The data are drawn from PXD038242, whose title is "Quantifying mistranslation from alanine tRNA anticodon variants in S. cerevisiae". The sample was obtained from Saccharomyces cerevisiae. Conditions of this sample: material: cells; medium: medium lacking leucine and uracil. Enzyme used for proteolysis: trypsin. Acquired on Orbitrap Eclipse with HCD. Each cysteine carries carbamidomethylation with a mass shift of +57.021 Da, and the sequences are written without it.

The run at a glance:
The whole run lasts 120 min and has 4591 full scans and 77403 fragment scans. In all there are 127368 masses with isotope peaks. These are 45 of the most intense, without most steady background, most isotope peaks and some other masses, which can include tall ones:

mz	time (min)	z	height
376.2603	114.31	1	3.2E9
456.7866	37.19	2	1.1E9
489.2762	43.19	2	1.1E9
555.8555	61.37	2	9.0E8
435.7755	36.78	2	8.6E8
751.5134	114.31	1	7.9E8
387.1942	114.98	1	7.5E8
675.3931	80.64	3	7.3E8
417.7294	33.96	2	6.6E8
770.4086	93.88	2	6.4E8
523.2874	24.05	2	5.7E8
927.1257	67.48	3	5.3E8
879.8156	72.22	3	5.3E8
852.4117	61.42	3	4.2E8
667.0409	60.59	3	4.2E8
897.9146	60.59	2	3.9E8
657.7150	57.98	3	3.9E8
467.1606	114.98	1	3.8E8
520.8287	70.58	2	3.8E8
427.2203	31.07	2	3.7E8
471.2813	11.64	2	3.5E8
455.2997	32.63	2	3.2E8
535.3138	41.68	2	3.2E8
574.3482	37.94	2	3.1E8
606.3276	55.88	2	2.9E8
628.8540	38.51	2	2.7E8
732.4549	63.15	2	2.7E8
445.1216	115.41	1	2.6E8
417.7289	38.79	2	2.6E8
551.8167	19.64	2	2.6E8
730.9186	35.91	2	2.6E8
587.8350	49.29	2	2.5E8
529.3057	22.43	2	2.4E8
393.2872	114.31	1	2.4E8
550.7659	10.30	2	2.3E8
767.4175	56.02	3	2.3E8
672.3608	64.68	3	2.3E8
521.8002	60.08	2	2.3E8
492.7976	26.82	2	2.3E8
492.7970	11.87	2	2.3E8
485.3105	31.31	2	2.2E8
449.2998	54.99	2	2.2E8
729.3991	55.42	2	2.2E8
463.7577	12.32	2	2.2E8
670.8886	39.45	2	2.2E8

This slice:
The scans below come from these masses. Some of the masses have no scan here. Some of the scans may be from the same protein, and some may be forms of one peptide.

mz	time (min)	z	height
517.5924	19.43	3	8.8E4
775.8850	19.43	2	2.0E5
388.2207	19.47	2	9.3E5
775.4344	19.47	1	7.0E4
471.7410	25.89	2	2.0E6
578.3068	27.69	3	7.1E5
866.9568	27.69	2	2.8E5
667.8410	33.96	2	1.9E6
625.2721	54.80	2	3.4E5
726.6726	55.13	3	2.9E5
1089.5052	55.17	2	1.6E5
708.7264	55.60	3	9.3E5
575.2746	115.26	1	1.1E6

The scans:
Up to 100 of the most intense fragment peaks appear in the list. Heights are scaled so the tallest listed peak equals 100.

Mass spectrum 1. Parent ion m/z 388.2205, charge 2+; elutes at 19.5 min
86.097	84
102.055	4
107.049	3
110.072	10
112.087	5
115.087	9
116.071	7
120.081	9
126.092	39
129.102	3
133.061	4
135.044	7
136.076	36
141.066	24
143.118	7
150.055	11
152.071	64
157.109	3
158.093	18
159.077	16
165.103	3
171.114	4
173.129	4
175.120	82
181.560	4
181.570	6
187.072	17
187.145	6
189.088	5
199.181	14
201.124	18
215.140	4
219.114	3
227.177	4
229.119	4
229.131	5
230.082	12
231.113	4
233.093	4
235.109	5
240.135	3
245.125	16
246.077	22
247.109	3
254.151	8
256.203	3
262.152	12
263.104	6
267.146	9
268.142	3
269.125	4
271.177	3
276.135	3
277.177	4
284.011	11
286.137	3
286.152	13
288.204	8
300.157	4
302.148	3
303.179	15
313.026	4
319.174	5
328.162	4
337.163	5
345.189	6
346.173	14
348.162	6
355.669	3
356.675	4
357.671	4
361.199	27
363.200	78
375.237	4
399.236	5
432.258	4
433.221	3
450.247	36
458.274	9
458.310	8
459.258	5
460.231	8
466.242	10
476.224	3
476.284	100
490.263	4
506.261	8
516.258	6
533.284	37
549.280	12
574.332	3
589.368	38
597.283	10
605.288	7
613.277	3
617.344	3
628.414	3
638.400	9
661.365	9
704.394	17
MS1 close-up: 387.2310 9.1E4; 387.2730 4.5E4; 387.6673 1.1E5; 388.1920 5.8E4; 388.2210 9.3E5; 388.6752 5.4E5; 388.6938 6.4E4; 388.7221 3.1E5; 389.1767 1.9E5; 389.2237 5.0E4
Peak identities: 175.12 y(1), 262.15 y(2), 363.20 y(3), 476.28 y(4), 589.37 y(5), 704.39 y(6), 187.07 b(2), 300.16 b(3), 157.11 y(1)-H2O, 158.09 y(1)-NH3, 245.13 y(2)-NH3, 345.19 y(3)-H2O, 346.17 y(3)-NH3, 458.27 y(4)-H2O, 459.26 y(4)-NH3, 159.08 a(2), 187.15 internal-IT-CO, 189.09 internal-TS, 199.18 internal-II-CO, 201.12 internal-DI-CO, 215.14 internal-IT, 227.18 internal-II, 229.12 internal-DI, 86.10 imm(L/I), 112.09 imm(R-NH3)
Proposed sequence: ADIITSR
ID confidence: 0.99

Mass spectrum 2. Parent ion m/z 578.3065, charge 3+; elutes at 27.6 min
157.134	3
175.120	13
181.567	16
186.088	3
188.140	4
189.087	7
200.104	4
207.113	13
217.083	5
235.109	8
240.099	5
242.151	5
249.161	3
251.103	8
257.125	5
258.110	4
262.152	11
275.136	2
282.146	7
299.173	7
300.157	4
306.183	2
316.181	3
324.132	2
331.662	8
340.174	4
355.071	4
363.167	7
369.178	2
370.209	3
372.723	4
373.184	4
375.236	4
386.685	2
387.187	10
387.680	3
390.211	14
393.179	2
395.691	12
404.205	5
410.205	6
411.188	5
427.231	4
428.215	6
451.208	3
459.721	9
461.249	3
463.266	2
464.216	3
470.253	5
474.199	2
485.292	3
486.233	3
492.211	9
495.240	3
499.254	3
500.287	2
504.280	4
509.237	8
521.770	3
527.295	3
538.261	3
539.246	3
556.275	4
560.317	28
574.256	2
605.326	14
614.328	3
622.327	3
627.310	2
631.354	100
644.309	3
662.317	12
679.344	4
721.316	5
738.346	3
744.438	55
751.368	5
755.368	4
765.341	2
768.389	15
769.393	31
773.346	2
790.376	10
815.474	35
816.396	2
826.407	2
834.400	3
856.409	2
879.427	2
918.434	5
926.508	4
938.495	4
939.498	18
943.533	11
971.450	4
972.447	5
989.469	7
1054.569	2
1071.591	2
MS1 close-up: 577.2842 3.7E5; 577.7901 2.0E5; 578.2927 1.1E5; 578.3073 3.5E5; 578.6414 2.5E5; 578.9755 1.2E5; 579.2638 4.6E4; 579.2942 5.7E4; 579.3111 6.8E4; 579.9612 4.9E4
Peak identities: 175.12 y(1), 262.15 y(2), 390.21 y(3), 560.32 y(4), 631.35 y(5), 316.18 y(5)²⁺, 744.44 y(6), 372.72 y(6)²⁺, 815.47 y(7), 943.53 y(8), 1071.59 y(9), 235.11 b(2), 363.17 b(3), 492.21 b(4), 662.32 b(5), 331.66 b(5)²⁺, 790.38 b(6), 395.69 b(6)²⁺, 918.43 b(7), 459.72 b(7)²⁺, 989.47 b(8), 495.24 b(8)²⁺, 373.18 y(3)-NH3, 614.33 y(5)-NH3, 926.51 y(8)-NH3, 463.27 y(8)-H2O²⁺, 1054.57 y(9)-NH3, 527.30 y(9)-H2O²⁺, 474.20 b(4)-H2O, 644.31 b(5)-H2O, 773.35 b(6)-NH3, 386.69 b(6)-H2O²⁺, 451.21 b(7)-NH3²⁺, 972.45 b(8)-NH3, 486.23 b(8)-H2O²⁺, 207.11 a(2), 464.22 a(4), 200.10 internal-AQ, 240.10 internal-QE-H2O, 242.15 internal-AK[Acetyl], 257.13 internal-QQ, 258.11 internal-QE, 282.15 internal-EK[Acetyl]-H2O, 299.17 internal-K[Acetyl]Q, 300.16 internal-EK[Acetyl], 370.21 internal-AK[Acetyl]Q, 410.21 internal-QEK[Acetyl]-H2O, 427.23 internal-K[Acetyl]QQ, 428.22 internal-QEK[Acetyl], 499.25 internal-AQEK[Acetyl], 556.28 internal-QEK[Acetyl]Q
Proposed sequence: YAQEK[Acetyl]QQAIAK[Acetyl]QSR
ID confidence: 0.90

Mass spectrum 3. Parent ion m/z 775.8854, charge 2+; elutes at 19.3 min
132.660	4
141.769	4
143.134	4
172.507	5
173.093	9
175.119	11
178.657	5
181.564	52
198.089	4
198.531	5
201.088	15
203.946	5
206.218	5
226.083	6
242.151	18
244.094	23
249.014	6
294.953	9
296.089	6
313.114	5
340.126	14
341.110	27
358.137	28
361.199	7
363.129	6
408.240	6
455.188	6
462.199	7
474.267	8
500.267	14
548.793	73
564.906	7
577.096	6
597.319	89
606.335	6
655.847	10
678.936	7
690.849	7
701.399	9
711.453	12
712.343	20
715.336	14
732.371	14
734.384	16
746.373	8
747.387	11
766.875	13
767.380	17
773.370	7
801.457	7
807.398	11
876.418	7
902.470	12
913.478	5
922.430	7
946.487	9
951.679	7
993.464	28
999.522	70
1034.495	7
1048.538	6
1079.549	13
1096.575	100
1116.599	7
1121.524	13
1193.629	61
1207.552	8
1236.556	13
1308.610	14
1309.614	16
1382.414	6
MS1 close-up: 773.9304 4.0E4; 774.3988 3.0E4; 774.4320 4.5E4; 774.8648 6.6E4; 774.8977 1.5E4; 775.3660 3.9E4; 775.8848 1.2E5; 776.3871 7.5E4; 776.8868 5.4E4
Peak identities: 175.12 y(1), 474.27 y(3), 701.40 y(5), 902.47 y(7), 999.52 y(8), 500.27 y(8)²⁺, 1096.58 y(9), 548.79 y(9)²⁺, 1193.63 y(10), 597.32 y(10)²⁺, 244.09 b(2), 358.14 b(3), 455.19 b(4), 1079.55 y(9)-NH3, 226.08 b(2)-H2O, 340.13 b(3)-H2O, 341.11 b(3)-NH3, 766.88 p-H2O²⁺, 767.38 p-H2O²⁺ M+1
Proposed sequence: QDNPPPSNNIK[Acetyl]ER
ID confidence: 0.99

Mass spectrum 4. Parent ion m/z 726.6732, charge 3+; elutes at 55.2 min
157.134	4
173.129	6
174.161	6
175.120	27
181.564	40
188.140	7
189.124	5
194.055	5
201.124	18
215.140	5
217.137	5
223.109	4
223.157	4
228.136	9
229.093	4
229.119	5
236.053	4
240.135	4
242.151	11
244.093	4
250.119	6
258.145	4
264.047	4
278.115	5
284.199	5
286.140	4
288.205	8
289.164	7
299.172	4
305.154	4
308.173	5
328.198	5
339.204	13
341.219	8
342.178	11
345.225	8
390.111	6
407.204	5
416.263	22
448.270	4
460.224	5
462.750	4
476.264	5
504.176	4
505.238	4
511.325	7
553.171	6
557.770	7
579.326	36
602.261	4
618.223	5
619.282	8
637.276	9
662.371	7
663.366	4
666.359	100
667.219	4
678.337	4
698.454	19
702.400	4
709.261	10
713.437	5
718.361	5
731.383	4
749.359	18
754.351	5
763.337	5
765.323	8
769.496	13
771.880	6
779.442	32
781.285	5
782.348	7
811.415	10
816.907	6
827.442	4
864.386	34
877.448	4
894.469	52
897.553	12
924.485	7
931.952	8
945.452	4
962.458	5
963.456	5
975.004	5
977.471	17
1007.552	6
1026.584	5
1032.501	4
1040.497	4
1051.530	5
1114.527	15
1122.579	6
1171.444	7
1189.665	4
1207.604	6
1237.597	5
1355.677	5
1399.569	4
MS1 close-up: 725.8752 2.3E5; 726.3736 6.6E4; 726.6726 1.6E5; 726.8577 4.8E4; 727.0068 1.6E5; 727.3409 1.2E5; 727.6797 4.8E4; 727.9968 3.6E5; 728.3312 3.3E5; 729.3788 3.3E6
Peak identities: 175.12 y(1), 345.23 y(2), 416.26 y(3), 579.33 y(4), 666.36 y(5), 779.44 y(6), 894.47 y(7), 1007.55 y(8), 1122.58 y(9), 228.14 b(2), 342.18 b(3), 505.24 b(4), 619.28 b(5), 782.35 b(6), 1171.44 b(10), 1399.57 b(12), 328.20 y(2)-NH3, 877.45 y(7)-NH3, 602.26 b(5)-NH3, 765.32 b(6)-NH3, 754.35 a(6), 278.12 internal-YGG, 390.11 internal-GGCD, 504.18 internal-CDLD
Proposed sequence: LNNYNYGGCDLDISYAK[Acetyl]R
ID confidence: 0.99

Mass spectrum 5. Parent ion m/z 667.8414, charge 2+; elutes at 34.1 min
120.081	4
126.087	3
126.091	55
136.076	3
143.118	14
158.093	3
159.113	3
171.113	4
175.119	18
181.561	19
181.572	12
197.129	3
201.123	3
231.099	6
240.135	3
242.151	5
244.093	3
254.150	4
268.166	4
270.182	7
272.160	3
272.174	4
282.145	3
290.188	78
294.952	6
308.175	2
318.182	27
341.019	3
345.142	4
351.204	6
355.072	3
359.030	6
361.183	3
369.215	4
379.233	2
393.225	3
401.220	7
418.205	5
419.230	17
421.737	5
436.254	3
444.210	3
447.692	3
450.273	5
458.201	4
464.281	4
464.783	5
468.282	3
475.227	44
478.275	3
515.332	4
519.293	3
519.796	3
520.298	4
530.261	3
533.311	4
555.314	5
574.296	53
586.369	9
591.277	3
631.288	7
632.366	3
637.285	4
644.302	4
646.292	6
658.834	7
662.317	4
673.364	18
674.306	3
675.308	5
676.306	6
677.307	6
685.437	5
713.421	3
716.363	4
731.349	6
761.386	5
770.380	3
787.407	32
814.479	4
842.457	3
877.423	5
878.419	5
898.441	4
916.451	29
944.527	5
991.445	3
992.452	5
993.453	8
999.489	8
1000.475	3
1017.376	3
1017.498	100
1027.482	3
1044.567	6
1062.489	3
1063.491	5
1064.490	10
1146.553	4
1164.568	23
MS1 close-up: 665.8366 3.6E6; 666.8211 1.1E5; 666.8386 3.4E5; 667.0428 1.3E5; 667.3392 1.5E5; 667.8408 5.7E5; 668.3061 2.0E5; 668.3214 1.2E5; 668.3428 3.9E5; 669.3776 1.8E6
Peak identities: 175.12 y(1), 361.18 y(3), 418.21 y(4), 475.23 y(5), 574.30 y(6), 673.36 y(7), 787.41 y(8), 916.45 y(9), 1017.50 y(10), 1164.57 y(11), 318.18 b(2), 419.23 b(3), 662.32 b(5), 761.39 b(6), 158.09 y(1)-NH3, 458.20 y(5)-NH3, 770.38 y(8)-NH3, 898.44 y(9)-H2O, 999.49 y(10)-H2O, 1000.48 y(10)-NH3, 1146.55 y(11)-H2O, 401.22 b(3)-H2O, 530.26 b(4)-H2O, 644.30 b(5)-H2O, 143.12 a(1), 290.19 a(2), 658.83 p-H2O²⁺, 231.10 internal-TE, 244.09 internal-EN, 345.14 internal-TEN, 444.21 internal-TENV, 120.08 imm(F), 126.09 imm(K(ac)-NH3)
Proposed sequence: K[Acetyl]FTENVVGGGER
ID confidence: 0.99

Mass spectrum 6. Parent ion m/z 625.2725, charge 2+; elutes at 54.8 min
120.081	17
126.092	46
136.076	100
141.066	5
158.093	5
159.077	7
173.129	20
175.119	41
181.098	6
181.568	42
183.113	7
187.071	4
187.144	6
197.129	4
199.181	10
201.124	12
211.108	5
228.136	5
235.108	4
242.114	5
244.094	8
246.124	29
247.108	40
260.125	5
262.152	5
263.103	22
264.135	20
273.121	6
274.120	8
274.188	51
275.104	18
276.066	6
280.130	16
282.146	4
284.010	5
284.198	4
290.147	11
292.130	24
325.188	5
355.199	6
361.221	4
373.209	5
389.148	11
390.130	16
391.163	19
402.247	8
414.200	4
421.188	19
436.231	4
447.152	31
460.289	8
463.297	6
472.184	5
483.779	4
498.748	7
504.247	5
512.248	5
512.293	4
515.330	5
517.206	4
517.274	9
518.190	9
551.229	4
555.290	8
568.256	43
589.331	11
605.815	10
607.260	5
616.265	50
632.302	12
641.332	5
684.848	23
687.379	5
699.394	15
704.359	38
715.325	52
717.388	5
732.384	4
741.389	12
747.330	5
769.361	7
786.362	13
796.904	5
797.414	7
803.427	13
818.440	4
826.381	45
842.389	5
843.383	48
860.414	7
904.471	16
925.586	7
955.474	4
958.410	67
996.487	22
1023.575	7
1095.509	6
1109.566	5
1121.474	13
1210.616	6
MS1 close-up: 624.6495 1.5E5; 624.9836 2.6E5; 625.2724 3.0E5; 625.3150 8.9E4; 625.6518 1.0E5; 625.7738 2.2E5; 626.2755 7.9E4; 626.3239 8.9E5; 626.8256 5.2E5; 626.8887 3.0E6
Peak identities: 175.12 y(1), 290.15 y(2), 421.19 y(3), 568.26 y(4), 715.33 y(5), 786.36 y(6), 843.38 y(7), 958.41 y(8), 1121.47 y(9), 292.13 b(2), 158.09 y(1)-NH3, 273.12 y(2)-NH3, 551.23 y(4)-NH3, 274.12 b(2)-H2O, 275.10 b(2)-NH3, 389.15 b(3)-H2O, 390.13 b(3)-NH3, 447.15 b(4)-NH3, 517.21 b(5)-H2O, 518.19 b(5)-NH3, 264.14 a(2), 616.27 p-H2O²⁺, 244.09 internal-DGA, 391.16 internal-DGAF, 120.08 imm(F), 136.08 imm(Y)
Proposed sequence: QYDGAFFMDR
ID confidence: 0.99

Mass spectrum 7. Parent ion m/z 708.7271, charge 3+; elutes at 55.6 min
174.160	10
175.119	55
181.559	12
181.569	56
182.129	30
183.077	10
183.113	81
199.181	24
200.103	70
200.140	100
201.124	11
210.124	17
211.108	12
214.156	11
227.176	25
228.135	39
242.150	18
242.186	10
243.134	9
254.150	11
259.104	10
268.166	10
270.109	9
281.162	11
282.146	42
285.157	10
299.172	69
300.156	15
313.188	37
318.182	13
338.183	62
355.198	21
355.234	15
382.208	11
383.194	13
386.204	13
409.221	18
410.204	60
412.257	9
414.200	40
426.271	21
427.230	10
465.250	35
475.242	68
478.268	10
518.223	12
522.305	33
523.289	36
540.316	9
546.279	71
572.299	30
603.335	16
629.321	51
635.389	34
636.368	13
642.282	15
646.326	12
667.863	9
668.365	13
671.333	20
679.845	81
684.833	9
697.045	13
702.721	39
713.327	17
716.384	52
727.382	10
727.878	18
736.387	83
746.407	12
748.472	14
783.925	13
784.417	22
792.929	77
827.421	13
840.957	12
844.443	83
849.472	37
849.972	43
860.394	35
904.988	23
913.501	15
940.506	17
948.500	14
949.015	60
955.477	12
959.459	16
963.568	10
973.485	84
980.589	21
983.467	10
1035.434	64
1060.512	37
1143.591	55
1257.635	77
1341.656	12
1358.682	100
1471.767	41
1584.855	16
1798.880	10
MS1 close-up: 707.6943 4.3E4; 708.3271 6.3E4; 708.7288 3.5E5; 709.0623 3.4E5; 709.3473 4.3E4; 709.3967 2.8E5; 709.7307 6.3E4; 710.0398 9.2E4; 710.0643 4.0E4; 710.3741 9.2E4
Peak identities: 175.12 y(1), 338.18 y(2), 475.24 y(3), 546.28 y(4), 716.38 y(5), 844.44 y(6), 973.49 y(7), 1143.59 y(8), 572.30 y(8)²⁺, 1257.64 y(9), 629.32 y(9)²⁺, 1358.68 y(10), 679.85 y(10)²⁺, 1471.77 y(11), 736.39 y(11)²⁺, 1584.86 y(12), 792.93 y(12)²⁺, 849.47 y(13)²⁺, 913.50 y(14)²⁺, 949.02 y(15)²⁺, 228.14 b(2), 299.17 b(3), 427.23 b(4), 540.32 b(5), 827.42 y(6)-NH3, 955.48 y(7)-H2O, 1341.66 y(10)-NH3, 671.33 y(10)-NH3²⁺, 727.38 y(11)-H2O²⁺, 727.88 y(11)-NH3²⁺, 783.93 y(12)-H2O²⁺, 784.42 y(12)-NH3²⁺, 840.96 y(13)-NH3²⁺, 904.99 y(14)-NH3²⁺, 940.51 y(15)-NH3²⁺, 210.12 b(2)-H2O, 211.11 b(2)-NH3, 281.16 b(3)-H2O, 282.15 b(3)-NH3, 409.22 b(4)-H2O, 410.20 b(4)-NH3, 522.31 b(5)-H2O, 523.29 b(5)-NH3, 635.39 b(6)-H2O, 636.37 b(6)-NH3, 748.47 b(7)-H2O, 963.57 b(9)-H2O, 200.14 a(2), 702.72 p-H2O³⁺, 199.18 internal-LL-CO, 200.10 internal-AQ, 214.16 internal-QL-CO, 227.18 internal-LL, 242.15 internal-QL, 285.16 internal-NK[Acetyl], 300.16 internal-K[Acetyl]E, 313.19 internal-AQL, 355.23 internal-QLL, 386.20 internal-TNK[Acetyl], 412.26 internal-VAQL, 414.20 internal-NK[Acetyl]E, 426.27 internal-AQLL, 849.97 y(13)²⁺ M+1
Proposed sequence: QVAQLLLTNK[Acetyl]EQK[Acetyl]AHYR
ID confidence: 0.90

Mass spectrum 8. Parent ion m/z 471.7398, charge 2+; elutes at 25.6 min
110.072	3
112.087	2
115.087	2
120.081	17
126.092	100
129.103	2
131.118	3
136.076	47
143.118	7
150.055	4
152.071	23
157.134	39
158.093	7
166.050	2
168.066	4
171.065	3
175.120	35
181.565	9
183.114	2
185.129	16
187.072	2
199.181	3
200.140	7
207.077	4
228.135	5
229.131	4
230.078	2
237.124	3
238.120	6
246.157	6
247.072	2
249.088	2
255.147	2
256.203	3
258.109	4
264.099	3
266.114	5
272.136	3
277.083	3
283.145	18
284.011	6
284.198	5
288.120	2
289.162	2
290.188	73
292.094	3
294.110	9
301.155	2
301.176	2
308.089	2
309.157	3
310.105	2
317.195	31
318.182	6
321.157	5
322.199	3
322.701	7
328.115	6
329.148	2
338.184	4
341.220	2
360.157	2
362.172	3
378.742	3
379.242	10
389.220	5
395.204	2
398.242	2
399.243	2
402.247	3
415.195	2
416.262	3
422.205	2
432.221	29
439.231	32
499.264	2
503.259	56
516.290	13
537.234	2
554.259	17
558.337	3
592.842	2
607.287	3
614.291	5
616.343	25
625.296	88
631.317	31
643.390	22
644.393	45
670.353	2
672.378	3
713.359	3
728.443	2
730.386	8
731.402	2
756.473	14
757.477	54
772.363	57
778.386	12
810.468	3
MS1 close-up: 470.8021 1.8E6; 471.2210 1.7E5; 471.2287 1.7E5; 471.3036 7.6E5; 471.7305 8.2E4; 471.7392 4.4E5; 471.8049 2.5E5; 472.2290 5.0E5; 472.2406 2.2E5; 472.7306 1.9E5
Peak identities: 175.12 y(1), 338.18 y(2), 439.23 y(3), 554.26 y(4), 625.30 y(5), 772.36 y(6), 318.18 b(2), 389.22 b(3), 158.09 y(1)-NH3, 321.16 y(2)-NH3, 422.21 y(3)-NH3, 537.23 y(4)-NH3, 607.29 y(5)-H2O, 301.16 b(2)-NH3, 143.12 a(1), 290.19 a(2), 288.12 internal-ADT, 112.09 imm(R-NH3), 120.08 imm(F), 126.09 imm(K(ac)-NH3), 136.08 imm(Y)
Proposed sequence: K[Acetyl]FADTYR
ID confidence: 0.99

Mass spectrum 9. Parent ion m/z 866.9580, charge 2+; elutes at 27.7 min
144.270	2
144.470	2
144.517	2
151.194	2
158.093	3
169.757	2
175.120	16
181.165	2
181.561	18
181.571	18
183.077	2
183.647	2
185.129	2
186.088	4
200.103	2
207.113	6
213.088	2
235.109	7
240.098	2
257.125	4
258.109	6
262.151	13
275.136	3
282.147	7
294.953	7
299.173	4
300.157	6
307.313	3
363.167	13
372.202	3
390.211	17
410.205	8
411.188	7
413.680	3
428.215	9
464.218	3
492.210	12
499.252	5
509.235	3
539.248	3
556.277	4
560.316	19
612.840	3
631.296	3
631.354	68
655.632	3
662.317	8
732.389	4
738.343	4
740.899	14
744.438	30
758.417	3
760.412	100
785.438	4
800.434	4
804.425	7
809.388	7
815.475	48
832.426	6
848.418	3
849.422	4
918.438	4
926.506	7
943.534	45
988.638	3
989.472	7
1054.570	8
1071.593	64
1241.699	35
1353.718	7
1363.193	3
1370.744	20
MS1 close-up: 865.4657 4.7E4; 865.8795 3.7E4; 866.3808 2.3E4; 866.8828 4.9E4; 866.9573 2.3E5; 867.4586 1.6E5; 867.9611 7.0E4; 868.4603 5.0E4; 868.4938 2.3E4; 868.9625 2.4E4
The same neutral mass as scan 2, at another charge and at about the same time. Recurring here: that scan's y(2), y(3), y(4), y(5), y(6), y(7), y(8) and y(9).
Peak identities: 175.12 y(1), 262.15 y(2), 390.21 y(3), 560.32 y(4), 631.35 y(5), 744.44 y(6), 815.48 y(7), 943.53 y(8), 1071.59 y(9), 1241.70 y(10), 1370.74 y(11), 235.11 b(2), 363.17 b(3), 492.21 b(4), 662.32 b(5), 918.44 b(7), 989.47 b(8), 158.09 y(1)-NH3, 372.20 y(3)-H2O, 926.51 y(8)-NH3, 1054.57 y(9)-NH3, 612.84 y(10)-NH3²⁺, 1353.72 y(11)-NH3, 740.90 y(12)-H2O²⁺, 207.11 a(2), 464.22 a(4), 185.13 internal-AI, 200.10 internal-AQ, 240.10 internal-QE-H2O, 257.13 internal-QQ, 258.11 internal-QE, 282.15 internal-EK[Acetyl]-H2O, 299.17 internal-K[Acetyl]Q, 300.16 internal-EK[Acetyl], 410.21 internal-QEK[Acetyl]-H2O, 428.22 internal-QEK[Acetyl], 499.25 internal-AQEK[Acetyl], 556.28 internal-QEK[Acetyl]Q
Proposed sequence: YAQEK[Acetyl]QQAIAK[Acetyl]QSR
ID confidence: 0.90

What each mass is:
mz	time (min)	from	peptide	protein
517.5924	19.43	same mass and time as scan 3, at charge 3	QDNPPPSNNIK[Acetyl]ER	HRB1
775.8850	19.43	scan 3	QDNPPPSNNIK[Acetyl]ER	HRB1
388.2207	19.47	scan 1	ADIITSR	HRB1
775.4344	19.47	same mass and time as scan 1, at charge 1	ADIITSR	HRB1
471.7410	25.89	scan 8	K[Acetyl]FADTYR	HRB1
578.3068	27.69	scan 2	YAQEK[Acetyl]QQAIAK[Acetyl]QSR	IST1
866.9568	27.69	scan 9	YAQEK[Acetyl]QQAIAK[Acetyl]QSR	IST1
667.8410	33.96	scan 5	K[Acetyl]FTENVVGGGER	HRB1
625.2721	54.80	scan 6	QYDGAFFMDR	HRB1
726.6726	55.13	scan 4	LNNYNYGGCDLDISYAK[Acetyl]R	HRB1
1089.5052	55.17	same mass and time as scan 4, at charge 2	LNNYNYGGCDLDISYAK[Acetyl]R	HRB1
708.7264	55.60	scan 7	QVAQLLLTNK[Acetyl]EQK[Acetyl]AHYR	IST1
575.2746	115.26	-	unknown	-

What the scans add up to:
- Scans 1, 3, 4, 5, 6 and 8: 6 peptides of Serine/arginine (SR)-type shuttling mRNA binding protein HRB1 (HRB1, P38922). These scans cover residues 50-56, 190-196, 219-228, 234-246, 363-374 and 436-453 of its 454 residues.
- Scans 2, 7 and 9: 2 peptides of Vacuolar protein sorting-associated protein IST1 (IST1, P53843). These scans cover residues 25-38 and 40-56 of its 298 residues.